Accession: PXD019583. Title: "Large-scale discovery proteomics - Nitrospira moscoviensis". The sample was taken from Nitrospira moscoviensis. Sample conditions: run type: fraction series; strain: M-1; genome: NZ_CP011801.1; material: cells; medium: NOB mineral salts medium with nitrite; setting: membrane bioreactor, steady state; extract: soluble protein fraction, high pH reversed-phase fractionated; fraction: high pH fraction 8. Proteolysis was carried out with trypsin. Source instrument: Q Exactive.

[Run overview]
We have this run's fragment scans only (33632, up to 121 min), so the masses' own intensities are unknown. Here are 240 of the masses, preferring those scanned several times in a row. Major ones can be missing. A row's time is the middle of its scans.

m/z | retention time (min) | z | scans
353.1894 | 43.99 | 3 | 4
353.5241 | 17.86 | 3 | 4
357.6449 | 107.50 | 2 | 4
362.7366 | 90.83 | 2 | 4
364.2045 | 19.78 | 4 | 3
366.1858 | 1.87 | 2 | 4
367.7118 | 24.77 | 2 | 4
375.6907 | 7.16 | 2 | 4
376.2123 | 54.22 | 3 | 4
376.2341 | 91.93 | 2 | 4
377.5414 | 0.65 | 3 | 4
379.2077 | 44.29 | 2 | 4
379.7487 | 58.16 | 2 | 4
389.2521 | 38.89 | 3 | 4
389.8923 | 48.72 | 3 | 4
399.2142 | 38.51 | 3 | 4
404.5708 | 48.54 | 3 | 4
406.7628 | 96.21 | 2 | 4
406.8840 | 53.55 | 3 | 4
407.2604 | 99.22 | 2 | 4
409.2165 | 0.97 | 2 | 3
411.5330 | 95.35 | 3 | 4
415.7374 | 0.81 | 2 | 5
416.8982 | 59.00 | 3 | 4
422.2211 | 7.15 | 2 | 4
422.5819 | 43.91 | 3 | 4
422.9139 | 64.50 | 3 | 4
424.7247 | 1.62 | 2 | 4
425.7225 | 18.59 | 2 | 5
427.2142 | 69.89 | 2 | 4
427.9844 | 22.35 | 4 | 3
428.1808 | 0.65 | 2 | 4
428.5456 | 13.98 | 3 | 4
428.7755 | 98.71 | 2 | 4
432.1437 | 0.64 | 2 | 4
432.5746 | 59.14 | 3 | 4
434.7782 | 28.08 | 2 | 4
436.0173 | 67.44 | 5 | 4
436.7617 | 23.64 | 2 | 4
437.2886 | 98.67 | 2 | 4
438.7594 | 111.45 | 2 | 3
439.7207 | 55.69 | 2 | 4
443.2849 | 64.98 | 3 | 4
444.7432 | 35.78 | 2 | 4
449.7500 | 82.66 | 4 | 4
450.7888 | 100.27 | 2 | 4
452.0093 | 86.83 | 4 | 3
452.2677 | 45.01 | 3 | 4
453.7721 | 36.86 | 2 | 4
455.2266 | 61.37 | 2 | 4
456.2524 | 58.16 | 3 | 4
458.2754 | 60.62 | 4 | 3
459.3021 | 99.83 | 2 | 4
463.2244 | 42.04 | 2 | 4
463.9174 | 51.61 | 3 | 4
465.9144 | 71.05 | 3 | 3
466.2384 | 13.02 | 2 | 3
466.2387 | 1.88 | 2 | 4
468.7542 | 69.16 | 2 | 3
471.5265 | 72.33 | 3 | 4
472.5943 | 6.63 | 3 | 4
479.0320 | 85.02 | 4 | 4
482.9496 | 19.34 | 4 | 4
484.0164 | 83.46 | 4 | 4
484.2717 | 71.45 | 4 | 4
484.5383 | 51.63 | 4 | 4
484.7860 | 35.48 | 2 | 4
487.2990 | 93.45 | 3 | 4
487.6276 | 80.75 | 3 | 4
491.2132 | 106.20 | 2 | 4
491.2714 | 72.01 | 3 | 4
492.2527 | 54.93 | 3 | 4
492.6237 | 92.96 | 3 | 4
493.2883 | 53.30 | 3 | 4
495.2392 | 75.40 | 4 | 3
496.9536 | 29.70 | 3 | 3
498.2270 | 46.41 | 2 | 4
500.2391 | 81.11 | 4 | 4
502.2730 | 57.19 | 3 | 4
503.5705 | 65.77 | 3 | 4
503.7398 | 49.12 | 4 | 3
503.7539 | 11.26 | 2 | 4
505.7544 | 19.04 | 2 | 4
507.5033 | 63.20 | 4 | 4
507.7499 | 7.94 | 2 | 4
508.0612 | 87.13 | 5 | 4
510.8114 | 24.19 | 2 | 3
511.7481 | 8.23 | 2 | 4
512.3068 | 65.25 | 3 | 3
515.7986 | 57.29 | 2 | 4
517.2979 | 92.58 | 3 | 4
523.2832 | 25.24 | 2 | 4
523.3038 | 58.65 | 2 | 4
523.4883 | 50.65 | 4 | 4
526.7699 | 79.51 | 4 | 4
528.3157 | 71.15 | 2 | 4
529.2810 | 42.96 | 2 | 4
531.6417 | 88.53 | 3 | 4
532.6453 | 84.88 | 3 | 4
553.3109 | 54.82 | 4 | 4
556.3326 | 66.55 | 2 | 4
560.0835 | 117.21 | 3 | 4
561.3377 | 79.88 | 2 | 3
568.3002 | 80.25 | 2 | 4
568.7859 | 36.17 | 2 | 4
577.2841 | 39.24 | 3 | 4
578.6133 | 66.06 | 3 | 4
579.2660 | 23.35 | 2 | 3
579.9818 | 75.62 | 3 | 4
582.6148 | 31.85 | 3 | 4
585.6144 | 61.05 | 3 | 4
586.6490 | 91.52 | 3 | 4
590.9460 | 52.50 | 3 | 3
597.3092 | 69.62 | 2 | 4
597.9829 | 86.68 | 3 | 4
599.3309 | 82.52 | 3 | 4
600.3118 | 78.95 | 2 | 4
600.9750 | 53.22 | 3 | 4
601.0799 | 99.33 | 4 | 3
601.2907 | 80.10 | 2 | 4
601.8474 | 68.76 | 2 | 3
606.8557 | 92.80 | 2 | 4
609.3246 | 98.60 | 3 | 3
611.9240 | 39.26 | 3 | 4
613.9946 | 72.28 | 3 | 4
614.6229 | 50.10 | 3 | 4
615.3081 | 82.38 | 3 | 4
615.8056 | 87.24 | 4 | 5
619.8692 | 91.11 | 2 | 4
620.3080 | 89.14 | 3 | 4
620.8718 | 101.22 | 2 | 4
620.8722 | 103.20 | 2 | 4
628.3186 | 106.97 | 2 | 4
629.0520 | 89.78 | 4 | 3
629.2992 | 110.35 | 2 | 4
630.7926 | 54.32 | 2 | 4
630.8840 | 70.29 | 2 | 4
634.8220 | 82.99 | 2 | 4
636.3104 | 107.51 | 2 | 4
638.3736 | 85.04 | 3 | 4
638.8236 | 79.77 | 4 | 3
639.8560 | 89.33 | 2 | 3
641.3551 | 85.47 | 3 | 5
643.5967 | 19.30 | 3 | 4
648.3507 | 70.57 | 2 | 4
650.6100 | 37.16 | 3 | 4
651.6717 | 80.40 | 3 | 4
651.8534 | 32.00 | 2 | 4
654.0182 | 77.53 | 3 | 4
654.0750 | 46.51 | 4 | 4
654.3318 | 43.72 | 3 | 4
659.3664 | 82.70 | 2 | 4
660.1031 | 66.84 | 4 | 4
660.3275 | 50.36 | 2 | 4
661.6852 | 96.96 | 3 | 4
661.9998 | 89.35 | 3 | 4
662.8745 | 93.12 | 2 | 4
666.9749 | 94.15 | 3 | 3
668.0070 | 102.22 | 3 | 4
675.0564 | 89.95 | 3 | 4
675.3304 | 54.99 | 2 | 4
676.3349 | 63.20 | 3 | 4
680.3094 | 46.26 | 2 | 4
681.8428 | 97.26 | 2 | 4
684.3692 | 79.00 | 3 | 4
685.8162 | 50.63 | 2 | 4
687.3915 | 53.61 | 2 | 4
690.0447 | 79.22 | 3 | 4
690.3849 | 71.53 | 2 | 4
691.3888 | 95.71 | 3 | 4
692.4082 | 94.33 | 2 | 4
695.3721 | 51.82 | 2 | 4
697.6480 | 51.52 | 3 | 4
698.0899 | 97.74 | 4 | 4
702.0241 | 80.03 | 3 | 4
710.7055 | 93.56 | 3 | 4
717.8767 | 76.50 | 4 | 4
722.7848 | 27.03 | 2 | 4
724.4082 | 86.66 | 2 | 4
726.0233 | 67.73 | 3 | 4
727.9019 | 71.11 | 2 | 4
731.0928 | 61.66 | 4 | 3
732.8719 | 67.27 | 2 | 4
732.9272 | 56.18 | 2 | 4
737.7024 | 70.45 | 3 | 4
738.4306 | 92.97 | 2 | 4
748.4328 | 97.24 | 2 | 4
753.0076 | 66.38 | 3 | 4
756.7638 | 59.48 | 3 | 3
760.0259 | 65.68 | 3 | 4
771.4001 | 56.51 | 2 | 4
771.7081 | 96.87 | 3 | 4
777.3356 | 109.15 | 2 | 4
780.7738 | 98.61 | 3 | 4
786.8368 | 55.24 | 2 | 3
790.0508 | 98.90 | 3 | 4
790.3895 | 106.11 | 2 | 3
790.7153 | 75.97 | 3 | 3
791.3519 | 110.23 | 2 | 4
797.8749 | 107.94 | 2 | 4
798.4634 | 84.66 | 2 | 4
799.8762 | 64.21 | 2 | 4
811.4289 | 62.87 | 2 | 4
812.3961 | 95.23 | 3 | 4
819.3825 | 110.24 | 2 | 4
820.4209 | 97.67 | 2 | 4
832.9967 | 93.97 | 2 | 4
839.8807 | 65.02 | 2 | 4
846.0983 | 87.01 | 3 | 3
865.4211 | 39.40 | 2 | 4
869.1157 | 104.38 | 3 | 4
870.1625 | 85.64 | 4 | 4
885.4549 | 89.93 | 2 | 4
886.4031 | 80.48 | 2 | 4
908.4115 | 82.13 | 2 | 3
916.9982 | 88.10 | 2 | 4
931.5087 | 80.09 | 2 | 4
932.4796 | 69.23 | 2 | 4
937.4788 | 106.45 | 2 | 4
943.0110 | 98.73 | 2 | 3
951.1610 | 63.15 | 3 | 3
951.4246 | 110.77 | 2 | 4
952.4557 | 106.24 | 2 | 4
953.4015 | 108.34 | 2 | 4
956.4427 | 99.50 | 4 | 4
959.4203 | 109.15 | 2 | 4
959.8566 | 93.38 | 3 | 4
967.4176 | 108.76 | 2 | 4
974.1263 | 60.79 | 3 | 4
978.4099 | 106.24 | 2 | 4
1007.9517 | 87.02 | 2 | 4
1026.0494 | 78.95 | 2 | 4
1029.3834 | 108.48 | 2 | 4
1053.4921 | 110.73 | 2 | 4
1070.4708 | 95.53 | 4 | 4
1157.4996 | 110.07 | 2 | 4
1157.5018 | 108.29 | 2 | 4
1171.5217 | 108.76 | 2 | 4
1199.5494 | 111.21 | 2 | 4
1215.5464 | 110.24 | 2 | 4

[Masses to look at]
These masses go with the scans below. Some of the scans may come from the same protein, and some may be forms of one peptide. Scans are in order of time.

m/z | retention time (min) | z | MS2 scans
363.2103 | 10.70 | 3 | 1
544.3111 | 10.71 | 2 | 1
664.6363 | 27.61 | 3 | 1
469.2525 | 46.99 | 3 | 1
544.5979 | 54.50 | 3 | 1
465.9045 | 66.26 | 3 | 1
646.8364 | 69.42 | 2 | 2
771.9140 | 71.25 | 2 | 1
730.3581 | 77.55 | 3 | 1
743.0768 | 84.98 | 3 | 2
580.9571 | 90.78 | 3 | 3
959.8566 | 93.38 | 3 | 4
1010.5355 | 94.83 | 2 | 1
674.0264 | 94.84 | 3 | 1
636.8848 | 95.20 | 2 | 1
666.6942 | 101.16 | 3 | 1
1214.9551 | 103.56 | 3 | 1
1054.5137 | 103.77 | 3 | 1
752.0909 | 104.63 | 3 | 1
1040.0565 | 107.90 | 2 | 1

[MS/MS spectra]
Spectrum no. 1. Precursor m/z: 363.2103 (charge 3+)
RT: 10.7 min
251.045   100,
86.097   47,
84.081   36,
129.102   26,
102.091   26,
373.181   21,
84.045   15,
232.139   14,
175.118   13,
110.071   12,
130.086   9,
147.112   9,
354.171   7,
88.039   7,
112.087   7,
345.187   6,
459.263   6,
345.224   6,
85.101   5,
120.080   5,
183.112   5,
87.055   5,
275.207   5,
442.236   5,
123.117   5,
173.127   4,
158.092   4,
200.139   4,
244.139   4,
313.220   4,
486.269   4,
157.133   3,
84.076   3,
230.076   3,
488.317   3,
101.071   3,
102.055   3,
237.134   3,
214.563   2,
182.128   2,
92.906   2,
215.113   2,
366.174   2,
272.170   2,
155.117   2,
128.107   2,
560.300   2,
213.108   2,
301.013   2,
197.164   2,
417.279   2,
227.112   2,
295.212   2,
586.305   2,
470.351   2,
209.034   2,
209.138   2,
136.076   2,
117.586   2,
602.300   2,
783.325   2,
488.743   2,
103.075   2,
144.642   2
Identified fragments: y1 +R at 175.118; y2 +G at 232.139; y3 +I at 345.224; y4 +N at 459.263; b2 +KA at 200.139; b3 +I at 313.220; y1-NH3 at 158.092; y2-NH3 at 215.113; y4-NH3 at 442.236; b2-H2O at 182.128; b2-NH3 at 183.112; b3-H2O at 295.212; Imm-Q-NH3 at 84.045; Imm-K-NH3 at 84.081; Imm-L/I at 86.097; Imm-N at 87.055; Imm-Q at 101.071; Imm-R-NH3 at 112.087
Sequence: KAISQTNIGR
Reliability: firm, 99%
Protein: ATP-binding protein (NITMOv2_0506, A0A0K2G8N2)

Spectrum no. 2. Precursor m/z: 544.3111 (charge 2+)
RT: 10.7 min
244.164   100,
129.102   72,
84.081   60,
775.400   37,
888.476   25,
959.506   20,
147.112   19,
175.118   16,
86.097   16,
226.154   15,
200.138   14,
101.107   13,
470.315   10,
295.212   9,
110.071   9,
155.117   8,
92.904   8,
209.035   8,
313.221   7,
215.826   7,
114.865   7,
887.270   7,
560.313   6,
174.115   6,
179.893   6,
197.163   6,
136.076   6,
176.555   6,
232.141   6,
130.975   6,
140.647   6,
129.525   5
The same neutral mass as scan 1, at another charge and at about the same time. Recurring here: scan 1's b2, b3, y1 and y2.
Identified fragments: y1 +R at 175.118; y2 +G at 232.141; y5 +TNI at 560.313; y7 +SQ at 775.400; y8 +I at 888.476; b2 +KA at 200.138; b3 +I at 313.221; b3-H2O at 295.212; a1 at 101.107; Imm-K-NH3 at 84.081; Imm-L/I at 86.097
Sequence: KAISQTNIGR
Reliability: firm, 99%
Protein: ATP-binding protein (NITMOv2_0506, A0A0K2G8N2)

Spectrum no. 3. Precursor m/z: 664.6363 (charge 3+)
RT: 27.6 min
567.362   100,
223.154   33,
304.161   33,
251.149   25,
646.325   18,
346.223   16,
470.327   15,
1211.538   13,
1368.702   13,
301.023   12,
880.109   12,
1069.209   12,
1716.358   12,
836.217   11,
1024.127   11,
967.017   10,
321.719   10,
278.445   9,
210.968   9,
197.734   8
Identified fragments: y2 +ER at 304.161; y11 at 1211.538; b2 +HL at 251.149; b3-H2O at 346.223; a2 at 223.154
Sequence: HLLAC[+57.0215]GGAPETDHAAADER as its M+1 isotope
Reliability: tentative, 60%
Protein: Pup--protein ligase (NITMOv2_0805, A0A0K2G8H4), if the peptide is right

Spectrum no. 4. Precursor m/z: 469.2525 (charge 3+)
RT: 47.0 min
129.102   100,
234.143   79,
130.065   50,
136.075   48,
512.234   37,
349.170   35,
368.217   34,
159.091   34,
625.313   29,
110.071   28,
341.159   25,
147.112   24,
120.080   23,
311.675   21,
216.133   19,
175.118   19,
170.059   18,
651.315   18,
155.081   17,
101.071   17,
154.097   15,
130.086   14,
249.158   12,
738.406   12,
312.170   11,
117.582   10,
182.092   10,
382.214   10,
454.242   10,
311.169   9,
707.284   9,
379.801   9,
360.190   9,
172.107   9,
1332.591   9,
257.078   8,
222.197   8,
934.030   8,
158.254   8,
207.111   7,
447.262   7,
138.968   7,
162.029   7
Identified fragments: y1 +K at 147.112; y2 +S at 234.143; y3 +D at 349.170; y4 +Y at 512.234; y5 +L at 625.313; y6 +L at 738.406; y9+++ +PGW at 360.190; y1-H2O at 129.102; y1-NH3 at 130.086; y2-H2O at 216.133; b2-H2O at 182.092; b3-NH3 at 311.169; b6-NH3 at 651.315; b7-H2O++ at 382.214; a1 at 101.071; a2 at 172.107; int. PG at 155.081; int. PGW at 341.159; int. PGWL at 454.242; Imm-Y at 136.075; Imm-W at 159.091
Sequence: QAKPGWLLYDSK
Reliability: firm, 99%
Protein: ATP-binding protein (NITMOv2_0506, A0A0K2G8N2)

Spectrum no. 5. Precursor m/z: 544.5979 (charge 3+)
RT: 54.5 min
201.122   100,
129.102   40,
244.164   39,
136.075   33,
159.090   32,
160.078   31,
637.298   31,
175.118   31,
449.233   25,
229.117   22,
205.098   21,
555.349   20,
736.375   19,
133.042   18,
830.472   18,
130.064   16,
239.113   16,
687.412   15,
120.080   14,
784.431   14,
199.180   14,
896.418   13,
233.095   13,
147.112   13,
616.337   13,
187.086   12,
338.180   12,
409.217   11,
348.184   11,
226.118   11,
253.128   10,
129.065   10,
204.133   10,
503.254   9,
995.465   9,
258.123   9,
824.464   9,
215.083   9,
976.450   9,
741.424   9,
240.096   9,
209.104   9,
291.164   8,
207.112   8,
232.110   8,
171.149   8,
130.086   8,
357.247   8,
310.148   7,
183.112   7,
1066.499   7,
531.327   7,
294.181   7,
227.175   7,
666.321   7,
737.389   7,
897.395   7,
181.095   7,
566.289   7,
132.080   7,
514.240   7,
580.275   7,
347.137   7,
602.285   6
Identified fragments: y1 +K at 147.112; y2 +G at 204.133; y3 +S at 291.164; y4 +G at 348.184; y5 +T at 449.233; y6 +M at 580.275; y7 +G at 637.298; y8 +V at 736.375; y10 +VC[+57.0215] at 995.465; y11 +A at 1066.499; y12++ +H at 602.285; b2 +DL at 229.117; b5 +VTH at 566.289; b8 +AVC[+57.0215] at 896.418; y1-H2O at 129.102; y1-NH3 at 130.086; y7-H2O++ at 310.148; a2 at 201.122; int. VTH at 338.180; int. VTHA at 409.217; Imm-C(cam) at 133.042
Sequence: DLVTHAVC[+57.0215]VGMTGSGK
Reliability: firm, 99%
Protein: ATP-binding protein (NITMOv2_0506, A0A0K2G8N2)
Probable second peptide in the scan: MTNWPTLPK/2 at m/z 544.28, with b2 at 233.095; y2 at 244.164; b3 at 347.137; y3 at 357.247; y5 at 555.349; y6 at 741.424

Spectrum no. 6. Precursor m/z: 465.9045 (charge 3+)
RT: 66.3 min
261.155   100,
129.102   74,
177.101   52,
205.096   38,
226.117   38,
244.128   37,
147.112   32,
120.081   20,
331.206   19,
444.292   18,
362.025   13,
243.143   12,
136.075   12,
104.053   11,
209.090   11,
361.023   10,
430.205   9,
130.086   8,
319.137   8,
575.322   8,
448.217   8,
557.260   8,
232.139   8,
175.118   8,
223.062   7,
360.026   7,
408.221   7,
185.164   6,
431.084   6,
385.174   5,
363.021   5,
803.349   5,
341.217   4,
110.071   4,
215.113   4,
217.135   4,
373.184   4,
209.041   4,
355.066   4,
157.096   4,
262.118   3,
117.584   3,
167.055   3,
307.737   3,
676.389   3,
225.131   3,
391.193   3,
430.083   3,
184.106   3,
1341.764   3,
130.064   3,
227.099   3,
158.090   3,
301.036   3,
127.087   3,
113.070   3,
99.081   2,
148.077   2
Identified fragments: y1 +R at 175.118; y2 +G at 232.139; y3 +V at 331.206; y4 +L at 444.292; y5 +M at 575.322; y6 +T at 676.389; b5 at 557.260; y1-NH3 at 158.090; y2-NH3 at 215.113; b3-H2O++ at 184.106; b7-H2O at 803.349; Imm-M at 104.053; Imm-Y at 136.075
Sequence: DLRGDYTMLVGR
Reliability: good, 90%
Protein: Pup--protein ligase (NITMOv2_0805, A0A0K2G8H4)

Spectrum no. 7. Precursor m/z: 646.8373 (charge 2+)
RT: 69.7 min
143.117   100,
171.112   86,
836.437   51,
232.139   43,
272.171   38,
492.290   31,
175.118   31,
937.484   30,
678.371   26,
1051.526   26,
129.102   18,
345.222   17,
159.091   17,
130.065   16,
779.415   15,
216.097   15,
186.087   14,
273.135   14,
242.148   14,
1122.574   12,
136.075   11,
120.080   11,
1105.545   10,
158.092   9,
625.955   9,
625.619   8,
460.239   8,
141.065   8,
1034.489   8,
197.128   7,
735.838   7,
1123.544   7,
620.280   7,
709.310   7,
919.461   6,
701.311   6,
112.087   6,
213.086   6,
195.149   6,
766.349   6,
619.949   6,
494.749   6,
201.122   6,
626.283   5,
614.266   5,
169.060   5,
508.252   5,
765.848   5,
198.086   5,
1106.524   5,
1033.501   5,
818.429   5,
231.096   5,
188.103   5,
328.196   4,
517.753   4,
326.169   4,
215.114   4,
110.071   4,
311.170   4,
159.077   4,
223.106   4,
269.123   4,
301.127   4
Identified fragments: y1 +R at 175.118; y2 +G at 232.139; y3 +I at 345.222; y4 +F at 492.290; y5 +W at 678.371; y6 +T at 779.415; y7 +G at 836.437; y8 +T at 937.484; y9 +N at 1051.526; b2 +GL at 171.112; b3 +A at 242.148; y1-NH3 at 158.092; y2-NH3 at 215.114; y3-NH3 at 328.196; y7-H2O at 818.429; y8-H2O++ at 460.239; y9-NH3++ at 517.753; y10-NH3 at 1105.545; a2 at 143.117; int. AN at 186.087; int. NT-CO at 188.103; int. NT-H2O at 198.086; int. NT at 216.097; Imm-R-NH3 at 112.087; Imm-F at 120.080; Imm-W at 159.091
Sequence: GLANTGTWFIGR
Reliability: firm, 99%
Protein: ATP-binding protein (NITMOv2_0506, A0A0K2G8N2)

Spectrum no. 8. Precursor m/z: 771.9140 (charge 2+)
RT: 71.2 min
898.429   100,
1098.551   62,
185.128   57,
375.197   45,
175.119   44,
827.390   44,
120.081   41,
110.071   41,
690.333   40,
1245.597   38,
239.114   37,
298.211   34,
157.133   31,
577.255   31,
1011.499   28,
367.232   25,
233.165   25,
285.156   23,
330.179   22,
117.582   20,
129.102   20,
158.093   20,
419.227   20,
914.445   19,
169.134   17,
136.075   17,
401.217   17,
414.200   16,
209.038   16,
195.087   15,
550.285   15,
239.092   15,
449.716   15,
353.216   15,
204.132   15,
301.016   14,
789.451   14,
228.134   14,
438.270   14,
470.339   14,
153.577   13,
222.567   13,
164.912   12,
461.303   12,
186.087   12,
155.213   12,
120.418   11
Identified fragments: y1 +R at 175.119; y3 +AE at 375.197; y5 +SD at 577.255; y6 +L at 690.333; y7 +H at 827.390; y7++ at 414.200; y8 +A at 898.429; y8++ at 449.716; y9 +I at 1011.499; y10 +S at 1098.551; y11 +F at 1245.597; b2 +LA at 185.128; b3 +I at 298.211; y1-NH3 at 158.093; a2 at 157.133; int. AIFS at 419.227; Imm-H at 110.071; Imm-F at 120.081
Sequence: LAIFSIAHLSDAER
Reliability: firm, 99%
Protein: ATP-binding protein (NITMOv2_0506, A0A0K2G8N2)

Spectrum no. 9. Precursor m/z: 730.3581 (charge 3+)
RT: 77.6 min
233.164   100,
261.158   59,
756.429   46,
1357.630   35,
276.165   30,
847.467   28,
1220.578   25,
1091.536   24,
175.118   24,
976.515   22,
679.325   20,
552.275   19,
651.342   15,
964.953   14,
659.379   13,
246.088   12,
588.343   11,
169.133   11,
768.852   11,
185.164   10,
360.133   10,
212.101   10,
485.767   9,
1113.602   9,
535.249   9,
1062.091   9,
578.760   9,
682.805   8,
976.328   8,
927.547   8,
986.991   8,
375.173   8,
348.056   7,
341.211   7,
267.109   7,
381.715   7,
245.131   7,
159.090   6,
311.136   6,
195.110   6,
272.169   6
Identified fragments: y1 +R at 175.118; y2 +T at 276.165; y4 +FE at 552.275; y5 +V at 651.342; y7 +PV at 847.467; y8 +E at 976.515; y9 +D at 1091.536; y10 +E at 1220.578; y11 +H at 1357.630; y11++ at 679.325; y16++ at 964.953; b2 +IF at 261.158; y4-NH3 at 535.249; a2 at 233.164; int. LM at 245.131; int. MN at 246.088; int. HE at 267.109; int. MNN at 360.133
Sequence: IFLMNNVHEDEPVVFETR
Reliability: firm, 99%
Protein: ATP-binding protein (NITMOv2_0506, A0A0K2G8N2)

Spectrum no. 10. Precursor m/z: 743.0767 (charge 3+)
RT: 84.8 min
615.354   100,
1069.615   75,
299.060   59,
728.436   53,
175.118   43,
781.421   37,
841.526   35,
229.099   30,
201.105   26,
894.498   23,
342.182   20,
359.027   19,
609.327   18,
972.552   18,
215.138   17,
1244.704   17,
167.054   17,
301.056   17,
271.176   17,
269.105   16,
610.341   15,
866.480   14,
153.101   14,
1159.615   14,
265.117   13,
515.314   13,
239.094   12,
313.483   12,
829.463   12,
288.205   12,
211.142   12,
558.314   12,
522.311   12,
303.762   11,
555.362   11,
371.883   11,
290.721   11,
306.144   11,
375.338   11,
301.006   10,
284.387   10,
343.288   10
Identified fragments: y1 +R at 175.118; y2 +I at 288.205; y6 at 615.354; y7 +L at 728.436; y8 +L at 841.526; y9 +M at 972.552; y10 +P at 1069.615; b9 at 781.421; b10 +L at 894.498; y2-NH3 at 271.176; int. PM-CO at 201.105; int. PM at 229.099; int. YT at 265.117; int. PML at 342.182
Sequence: GAKPEGAGLLYTPMLLGAAQIR
Reliability: good, 90%
Protein: ATP-binding protein (NITMOv2_0506, A0A0K2G8N2)

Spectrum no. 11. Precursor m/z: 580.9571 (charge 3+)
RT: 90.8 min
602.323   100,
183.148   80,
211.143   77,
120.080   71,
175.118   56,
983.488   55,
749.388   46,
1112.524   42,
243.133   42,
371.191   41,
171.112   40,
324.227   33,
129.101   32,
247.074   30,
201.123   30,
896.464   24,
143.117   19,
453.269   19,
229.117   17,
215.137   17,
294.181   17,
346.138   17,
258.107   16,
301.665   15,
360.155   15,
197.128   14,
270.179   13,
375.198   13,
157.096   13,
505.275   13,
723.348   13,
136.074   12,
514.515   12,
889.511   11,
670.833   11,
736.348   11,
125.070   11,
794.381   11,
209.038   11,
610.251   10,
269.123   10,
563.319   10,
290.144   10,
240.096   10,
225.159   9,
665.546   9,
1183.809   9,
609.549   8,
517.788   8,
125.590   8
Identified fragments: y1 +R at 175.118; y2 +D at 290.144; y4 +SK at 505.275; y5 +P at 602.323; y5++ at 301.665; y6 +F at 749.388; y6++ at 375.198; y7 +F at 896.464; y8 +S at 983.488; y9 +E at 1112.524; y11++ +DL at 670.833; y12++ +M at 736.348; b2 +IG at 171.112; b3 +V at 270.179; a2 at 143.117; int. GV-CO at 129.101; int. GV at 157.096; int. DL-CO at 201.123; int. LE-CO at 215.137; int. DL at 229.117; int. LE at 243.133; int. MD at 247.074; int. MDL at 360.155; Imm-F at 120.080
Sequence: IGVMDLESFFPSKDR
Reliability: firm, 99%
Protein: ATP-binding protein (NITMOv2_0506, A0A0K2G8N2)

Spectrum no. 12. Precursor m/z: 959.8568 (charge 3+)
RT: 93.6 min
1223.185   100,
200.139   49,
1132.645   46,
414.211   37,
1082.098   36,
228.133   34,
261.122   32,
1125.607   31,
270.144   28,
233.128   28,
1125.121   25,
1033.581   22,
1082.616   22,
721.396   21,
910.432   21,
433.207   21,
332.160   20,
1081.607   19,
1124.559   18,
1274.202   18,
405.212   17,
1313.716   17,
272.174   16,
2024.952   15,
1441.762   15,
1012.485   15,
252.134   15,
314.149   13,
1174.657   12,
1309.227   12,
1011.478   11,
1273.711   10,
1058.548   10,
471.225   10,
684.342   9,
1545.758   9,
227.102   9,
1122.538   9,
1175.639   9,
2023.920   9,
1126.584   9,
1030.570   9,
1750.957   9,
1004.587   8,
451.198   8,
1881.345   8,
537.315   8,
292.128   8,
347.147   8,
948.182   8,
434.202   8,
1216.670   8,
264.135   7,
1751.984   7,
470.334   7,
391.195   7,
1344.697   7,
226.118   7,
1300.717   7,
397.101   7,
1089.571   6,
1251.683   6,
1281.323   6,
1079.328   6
Identified fragments: y8 at 1033.581; y9 +V at 1132.645; y12++ +PPD at 721.396; y19++ at 1081.607; y20++ +S at 1125.121; y21++ +V at 1174.657; y22++ +P at 1223.185; y23++ +T at 1273.711; y24++ +A at 1309.227; b2 +YP at 261.122; b3 +A at 332.160; b4 +T at 433.207; y24-NH3++ at 1300.717; b3-H2O at 314.149; a2 at 233.128; a4 at 405.212; int. PAT-H2O at 252.134; int. PAT at 270.144; y23++ isotope at 1274.202
Sequence: YPATPVSPASRPVLPPDVPQYFLPLR
Reliability: good, 90%
Protein: ATP-binding protein (NITMOv2_0506, A0A0K2G8N2)

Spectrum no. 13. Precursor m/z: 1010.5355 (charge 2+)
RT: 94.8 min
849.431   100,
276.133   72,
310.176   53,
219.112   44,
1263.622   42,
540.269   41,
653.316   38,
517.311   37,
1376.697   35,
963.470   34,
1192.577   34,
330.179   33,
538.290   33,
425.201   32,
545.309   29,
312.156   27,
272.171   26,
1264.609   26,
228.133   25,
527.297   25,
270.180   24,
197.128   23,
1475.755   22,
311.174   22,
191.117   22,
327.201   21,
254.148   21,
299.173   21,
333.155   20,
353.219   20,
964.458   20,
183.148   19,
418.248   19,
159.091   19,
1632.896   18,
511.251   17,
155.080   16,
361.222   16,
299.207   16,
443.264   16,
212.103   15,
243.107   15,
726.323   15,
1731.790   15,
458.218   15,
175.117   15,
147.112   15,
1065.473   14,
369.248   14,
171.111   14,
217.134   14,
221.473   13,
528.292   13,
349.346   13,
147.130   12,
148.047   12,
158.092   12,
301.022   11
Identified fragments: y1 +K at 147.112; y2 +Y at 310.176; y3 +D at 425.201; y4 +L at 538.290; y5 +D at 653.316; y7 +PV at 849.431; y8 +N at 963.470; y10 +TQ at 1192.577; y11 +A at 1263.622; y12 +L at 1376.697; y13 +V at 1475.755; b2 +AF at 219.112; b3 +G at 276.133; b6 +LGV at 545.309; b6-H2O at 527.297; a2 at 191.117; a6 at 517.311; int. GL at 171.111; int. PV at 197.128; int. NP at 212.103; int. GLG at 228.133; int. QN at 243.107; int. LGV at 270.180; int. PVD at 312.156; int. GLGV at 327.201; int. LGVV at 369.248
Sequence: AFGLGVVLATQNPVDLDYK
Reliability: firm, 99%
Protein: ATP-binding protein (NITMOv2_0506, A0A0K2G8N2)

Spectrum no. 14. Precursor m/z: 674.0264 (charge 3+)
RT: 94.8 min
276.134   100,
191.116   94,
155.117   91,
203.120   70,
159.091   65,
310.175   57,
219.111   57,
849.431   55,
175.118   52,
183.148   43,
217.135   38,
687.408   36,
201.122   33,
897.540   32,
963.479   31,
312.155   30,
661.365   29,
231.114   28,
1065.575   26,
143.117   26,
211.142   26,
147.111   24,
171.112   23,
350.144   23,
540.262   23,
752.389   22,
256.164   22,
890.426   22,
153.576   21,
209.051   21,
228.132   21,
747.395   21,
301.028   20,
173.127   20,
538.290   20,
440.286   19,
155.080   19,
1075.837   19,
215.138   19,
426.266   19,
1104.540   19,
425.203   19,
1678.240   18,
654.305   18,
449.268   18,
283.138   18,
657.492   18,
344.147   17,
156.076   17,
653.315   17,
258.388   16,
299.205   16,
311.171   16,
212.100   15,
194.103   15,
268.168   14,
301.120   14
The same neutral mass as scan 13, at another charge and at about the same time. Shared peaks include scan 13's b3, y1, y2, y3, y4, y5, y7 and y8.
Identified fragments: y1 +K at 147.111; y2 +Y at 310.175; y3 +D at 425.203; y4 +L at 538.290; y5 +D at 653.315; y6 +V at 752.389; y7 +P at 849.431; y8 +N at 963.479; b2 +AF at 219.111; b3 +G at 276.134; a2 at 191.116; int. GLG at 228.132; int. GVV at 256.164; int. NPV at 311.171; int. PVD at 312.155; int. DLD at 344.147; int. PVDLD at 540.262
Sequence: AFGLGVVLATQNPVDLDYK
Reliability: firm, 99%
Protein: ATP-binding protein (NITMOv2_0506, A0A0K2G8N2)

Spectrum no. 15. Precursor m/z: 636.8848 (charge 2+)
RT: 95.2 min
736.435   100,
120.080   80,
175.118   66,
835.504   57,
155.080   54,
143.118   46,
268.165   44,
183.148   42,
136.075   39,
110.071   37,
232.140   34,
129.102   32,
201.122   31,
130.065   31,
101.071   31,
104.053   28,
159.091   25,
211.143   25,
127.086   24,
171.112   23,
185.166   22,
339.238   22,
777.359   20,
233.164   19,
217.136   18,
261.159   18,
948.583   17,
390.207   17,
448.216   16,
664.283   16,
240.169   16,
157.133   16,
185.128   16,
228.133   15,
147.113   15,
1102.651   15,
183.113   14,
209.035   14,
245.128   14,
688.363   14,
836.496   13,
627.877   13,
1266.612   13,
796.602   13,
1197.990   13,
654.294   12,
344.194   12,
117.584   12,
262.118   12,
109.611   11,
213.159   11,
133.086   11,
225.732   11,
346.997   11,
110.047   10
Identified fragments: y1 +R at 175.118; y6 at 736.435; y7 +V at 835.504; y8 +L at 948.583; y10 +GP at 1102.651; b2 +GL at 171.112; b3 +G at 228.133; a2 at 143.118; precursor-H2O++ at 627.877; int. LGP at 268.165; Imm-F at 120.080
Sequence: GLGPLVTFLVTR
Reliability: firm, 99%
Protein: Pup--protein ligase (NITMOv2_0805, A0A0K2G8H4)

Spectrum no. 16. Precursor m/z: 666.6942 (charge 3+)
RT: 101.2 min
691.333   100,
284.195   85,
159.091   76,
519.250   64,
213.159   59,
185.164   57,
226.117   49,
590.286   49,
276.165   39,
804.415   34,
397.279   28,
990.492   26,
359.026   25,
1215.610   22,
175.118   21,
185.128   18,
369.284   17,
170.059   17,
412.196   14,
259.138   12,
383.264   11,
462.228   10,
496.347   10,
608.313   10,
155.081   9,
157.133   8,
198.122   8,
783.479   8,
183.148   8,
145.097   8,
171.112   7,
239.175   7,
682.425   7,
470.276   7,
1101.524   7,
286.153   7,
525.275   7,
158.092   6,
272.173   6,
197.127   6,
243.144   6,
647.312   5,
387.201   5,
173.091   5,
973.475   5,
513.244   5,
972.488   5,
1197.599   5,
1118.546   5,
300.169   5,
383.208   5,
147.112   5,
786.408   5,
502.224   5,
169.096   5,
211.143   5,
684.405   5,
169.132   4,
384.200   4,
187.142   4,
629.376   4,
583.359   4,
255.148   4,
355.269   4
Identified fragments: y1 +R at 175.118; y2 +T at 276.165; y4 +GE at 462.228; y5 +G at 519.250; y6 +A at 590.286; y7 +T at 691.333; y8 +L at 804.415; y9 +W at 990.492; y10 +Q at 1118.546; y11 +P at 1215.610; b2 +LV at 213.159; b3 +A at 284.195; b4 +L at 397.279; b5 +V at 496.347; b6 +W at 682.425; b7 +T at 783.479; y1-NH3 at 158.092; y2-NH3 at 259.138; y5-NH3 at 502.224; y8-H2O at 786.408; y9-H2O at 972.488; y9-NH3 at 973.475; y10-NH3 at 1101.524; y11-H2O at 1197.599; a2 at 185.164; a4 at 369.284; int. TA-CO at 145.097; int. TA-H2O at 155.081; int. AL-CO at 157.133; int. VA at 171.112; int. TA at 173.091; int. AL at 185.128; int. PQ-CO at 198.122; int. PQ at 226.117; int. WL-CO at 272.173; int. VW at 286.153; int. WL at 300.169; int. VALV at 383.264; int. VWT at 387.201; int. PQW at 412.196; int. ALVW at 470.276; int. WTPQ at 513.244; int. PQWL at 525.275; Imm-W at 159.091
Sequence: LVALVWTPQWLTAGGETR
Reliability: firm, 99%
Protein: ATP-binding protein (NITMOv2_0506, A0A0K2G8N2)

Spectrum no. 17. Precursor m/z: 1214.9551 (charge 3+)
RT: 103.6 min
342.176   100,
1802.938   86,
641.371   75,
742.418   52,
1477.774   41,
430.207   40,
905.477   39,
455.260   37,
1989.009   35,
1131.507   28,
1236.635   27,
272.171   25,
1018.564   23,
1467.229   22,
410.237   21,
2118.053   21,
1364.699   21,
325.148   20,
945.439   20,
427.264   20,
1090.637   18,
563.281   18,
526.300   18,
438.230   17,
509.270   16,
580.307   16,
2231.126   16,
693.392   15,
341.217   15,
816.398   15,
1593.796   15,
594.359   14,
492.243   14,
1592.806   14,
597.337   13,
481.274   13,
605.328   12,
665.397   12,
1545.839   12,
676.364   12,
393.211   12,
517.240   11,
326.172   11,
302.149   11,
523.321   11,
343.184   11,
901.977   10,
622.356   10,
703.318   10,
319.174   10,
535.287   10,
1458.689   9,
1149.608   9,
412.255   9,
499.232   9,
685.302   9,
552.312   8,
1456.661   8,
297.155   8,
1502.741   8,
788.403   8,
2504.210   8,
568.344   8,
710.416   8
Identified fragments: y2 +PR at 272.171; y6 at 641.371; y7 +T at 742.418; y8 +Y at 905.477; y9 +L at 1018.564; y10 +M at 1149.608; y11 +S at 1236.635; y12 +Q at 1364.699; y13 +I at 1477.774; y14 +D at 1592.806; y16 +PL at 1802.938; y16++ at 901.977; y18 +GE at 1989.009; y19 +E at 2118.053; y20 +L at 2231.126; y26++ at 1467.229; y27++ +A at 1502.741; b3 +LNN at 342.176; b4 +L at 455.260; b5 +L at 568.344; b7 +AA at 710.416; b3-NH3 at 325.148; b4-NH3 at 438.230; b6-NH3 at 622.356; b7-NH3 at 693.392; a4 at 427.264; int. AAPG at 297.155; int. PGF at 302.149; int. PLD at 326.172; int. NLL at 341.217; int. NLLA at 412.255; int. PGFQ at 430.207; int. PGFQS at 517.240; int. PGFQSW at 703.318; y14 isotope at 1593.796
Sequence: LNNLLAAPGFQSWLEGEPLDIQSMLYTPSGKPR
Reliability: firm, 99%
Protein: ATP-binding protein (NITMOv2_0506, A0A0K2G8N2)

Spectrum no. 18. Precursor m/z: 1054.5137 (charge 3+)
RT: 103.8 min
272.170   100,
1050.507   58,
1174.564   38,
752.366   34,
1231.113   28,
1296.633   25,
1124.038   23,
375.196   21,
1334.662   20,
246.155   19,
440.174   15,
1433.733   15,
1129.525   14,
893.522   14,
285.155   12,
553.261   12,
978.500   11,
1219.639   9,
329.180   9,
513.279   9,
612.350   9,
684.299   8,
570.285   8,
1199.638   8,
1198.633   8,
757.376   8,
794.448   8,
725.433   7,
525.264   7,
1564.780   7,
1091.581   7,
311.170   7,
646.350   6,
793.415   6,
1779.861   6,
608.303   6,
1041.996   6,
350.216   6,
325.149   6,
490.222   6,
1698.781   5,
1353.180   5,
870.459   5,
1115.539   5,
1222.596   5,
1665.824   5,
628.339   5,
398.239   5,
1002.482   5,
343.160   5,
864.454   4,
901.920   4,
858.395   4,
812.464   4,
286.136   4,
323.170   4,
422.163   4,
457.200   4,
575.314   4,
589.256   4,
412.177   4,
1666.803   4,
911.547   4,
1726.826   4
Identified fragments: y2 +AR at 246.155; y3 +E at 375.196; y4 +D at 490.222; y9 at 1129.525; y12++ +AFR at 752.366; y14++ +PD at 858.395; y15++ +S at 901.920; y18++ +PSL at 1050.507; y19++ +F at 1124.038; y20++ +T at 1174.564; y21++ +L at 1231.113; y22++ +M at 1296.633; y23++ +L at 1353.180; b3 +GDL at 286.136; b4 +G at 343.160; b5 +N at 457.200; b6 +L at 570.285; y14-NH3 at 1698.781; y18-NH3++ at 1041.996; y19-NH3++ at 1115.539; y21-NH3++ at 1222.596; b4-H2O at 325.149; b5-NH3 at 440.174; b6-NH3 at 553.261; b7-NH3 at 684.299; int. LGN at 285.155; int. LGNL at 398.239
Sequence: GDLGNLMLTFPSLSPDAFRPWINEDEAR
Reliability: firm, 99%
Protein: ATP-binding protein (NITMOv2_0506, A0A0K2G8N2)

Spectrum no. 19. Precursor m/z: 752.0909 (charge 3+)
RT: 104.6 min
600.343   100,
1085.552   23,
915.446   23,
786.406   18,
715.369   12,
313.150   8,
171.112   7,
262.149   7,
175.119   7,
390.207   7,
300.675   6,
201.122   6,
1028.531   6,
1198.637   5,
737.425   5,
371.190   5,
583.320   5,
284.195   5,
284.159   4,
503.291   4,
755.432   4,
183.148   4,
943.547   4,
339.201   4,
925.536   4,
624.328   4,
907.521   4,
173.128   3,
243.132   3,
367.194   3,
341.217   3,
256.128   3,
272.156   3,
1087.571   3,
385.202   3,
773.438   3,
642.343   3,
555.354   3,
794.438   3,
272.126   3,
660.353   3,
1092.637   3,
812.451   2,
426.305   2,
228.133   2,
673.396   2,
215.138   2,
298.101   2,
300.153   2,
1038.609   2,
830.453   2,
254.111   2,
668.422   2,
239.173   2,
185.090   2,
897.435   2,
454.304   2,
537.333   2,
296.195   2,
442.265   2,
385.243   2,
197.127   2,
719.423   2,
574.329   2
Identified fragments: y1 +R at 175.119; y2 +S at 262.149; y3 +Q at 390.207; y4 +I at 503.291; y5 +P at 600.343; y5++ at 300.675; y6 +D at 715.369; y7 +A at 786.406; y8 +E at 915.446; y9 +I at 1028.531; y10 +G at 1085.552; y11 +L at 1198.637; b2 +IS at 201.122; b7 at 660.353; b8 +L at 773.438; b10 +LG at 943.547; y5-NH3 at 583.320; y8-H2O at 897.435; b3-H2O at 284.159; b4-H2O at 385.202; b7-H2O at 642.343; b8-H2O at 755.432; b10-H2O at 925.536; b11-H2O at 1038.609; a2 at 173.128; int. GL at 171.112; int. IE-CO at 215.138; int. IE at 243.132; int. GLL at 284.195; int. GIE at 300.153; int. PIQ at 339.201; int. GLLG at 341.217; int. GIEA at 371.190; int. TGLL at 385.243
Sequence: ISTTVTGLLGLLGIEADPIQSR
Reliability: firm, 98%
Protein: ATP-binding protein (NITMOv2_0506, A0A0K2G8N2)

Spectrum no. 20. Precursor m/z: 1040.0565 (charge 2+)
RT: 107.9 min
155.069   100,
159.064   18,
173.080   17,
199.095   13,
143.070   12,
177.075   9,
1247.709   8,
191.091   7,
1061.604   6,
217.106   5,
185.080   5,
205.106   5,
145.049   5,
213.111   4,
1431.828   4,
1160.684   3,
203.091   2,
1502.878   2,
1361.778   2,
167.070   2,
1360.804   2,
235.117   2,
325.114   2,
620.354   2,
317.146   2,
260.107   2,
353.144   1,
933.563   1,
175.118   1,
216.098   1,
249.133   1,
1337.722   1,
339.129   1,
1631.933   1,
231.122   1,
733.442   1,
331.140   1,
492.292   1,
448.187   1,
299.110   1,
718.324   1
Identified fragments: y1 +R at 175.118; y4 +FLG at 492.292; y6 +GA at 620.354; y7 +L at 733.442; y9 +SI at 933.563; y11 +GA at 1061.604; y12 +V at 1160.684; y13 +S at 1247.709; y14 +I at 1360.804; y15 +A at 1431.828; y16 +A at 1502.878; b3 +TSQ at 317.146; b4 +M at 448.187; b7 +QAA at 718.324
Sequence: TSQMQAAISVGASILGAFLGR as its M+1 isotope
Reliability: good, 90%
Protein: ATP-binding protein (NITMOv2_0506, A0A0K2G8N2)

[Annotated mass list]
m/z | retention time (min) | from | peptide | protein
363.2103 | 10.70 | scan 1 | KAISQTNIGR | ATP-binding protein (A0A0K2G8N2)
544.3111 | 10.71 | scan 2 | KAISQTNIGR | ATP-binding protein (A0A0K2G8N2)
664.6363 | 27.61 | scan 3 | HLLAC[+57.0215]GGAPETDHAAADER as its M+1 isotope (uncertain) | Pup--protein ligase (A0A0K2G8H4), if the peptide is right
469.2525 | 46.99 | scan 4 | QAKPGWLLYDSK | ATP-binding protein (A0A0K2G8N2)
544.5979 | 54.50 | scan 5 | DLVTHAVC[+57.0215]VGMTGSGK | ATP-binding protein (A0A0K2G8N2)
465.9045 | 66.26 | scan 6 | DLRGDYTMLVGR | Pup--protein ligase (A0A0K2G8H4)
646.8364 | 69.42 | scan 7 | GLANTGTWFIGR | ATP-binding protein (A0A0K2G8N2)
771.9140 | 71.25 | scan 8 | LAIFSIAHLSDAER | ATP-binding protein (A0A0K2G8N2)
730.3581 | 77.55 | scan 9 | IFLMNNVHEDEPVVFETR | ATP-binding protein (A0A0K2G8N2)
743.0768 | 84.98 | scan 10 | GAKPEGAGLLYTPMLLGAAQIR | ATP-binding protein (A0A0K2G8N2)
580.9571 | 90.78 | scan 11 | IGVMDLESFFPSKDR | ATP-binding protein (A0A0K2G8N2)
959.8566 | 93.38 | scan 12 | YPATPVSPASRPVLPPDVPQYFLPLR | ATP-binding protein (A0A0K2G8N2)
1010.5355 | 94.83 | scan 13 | AFGLGVVLATQNPVDLDYK | ATP-binding protein (A0A0K2G8N2)
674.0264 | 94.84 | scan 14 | AFGLGVVLATQNPVDLDYK | ATP-binding protein (A0A0K2G8N2)
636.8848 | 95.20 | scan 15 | GLGPLVTFLVTR | Pup--protein ligase (A0A0K2G8H4)
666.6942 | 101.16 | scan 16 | LVALVWTPQWLTAGGETR | ATP-binding protein (A0A0K2G8N2)
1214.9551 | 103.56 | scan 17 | LNNLLAAPGFQSWLEGEPLDIQSMLYTPSGKPR | ATP-binding protein (A0A0K2G8N2)
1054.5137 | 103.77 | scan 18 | GDLGNLMLTFPSLSPDAFRPWINEDEAR | ATP-binding protein (A0A0K2G8N2)
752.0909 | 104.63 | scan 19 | ISTTVTGLLGLLGIEADPIQSR | ATP-binding protein (A0A0K2G8N2)
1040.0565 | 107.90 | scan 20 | TSQMQAAISVGASILGAFLGR as its M+1 isotope | ATP-binding protein (A0A0K2G8N2)

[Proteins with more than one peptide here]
- Scans 1, 2, 4, 5, 7, 8, 9, 10, 11, 12, 13, 14, 16, 17, 18, 19 and 20: 15 peptides of ATP-binding protein (NITMOv2_0506, A0A0K2G8N2). These scans cover residues 38-65, 90-117, 194-215, 251-265, 272-318, 376-406, 447-464, 508-555, 708-738 and 811-828 of its 832 residues.
- Scans 6 and 15: 2 peptides of Pup--protein ligase (NITMOv2_0805, A0A0K2G8H4). These scans cover residues 149-160 and 346-357 of its 498 residues. Scan 3 may belong here too.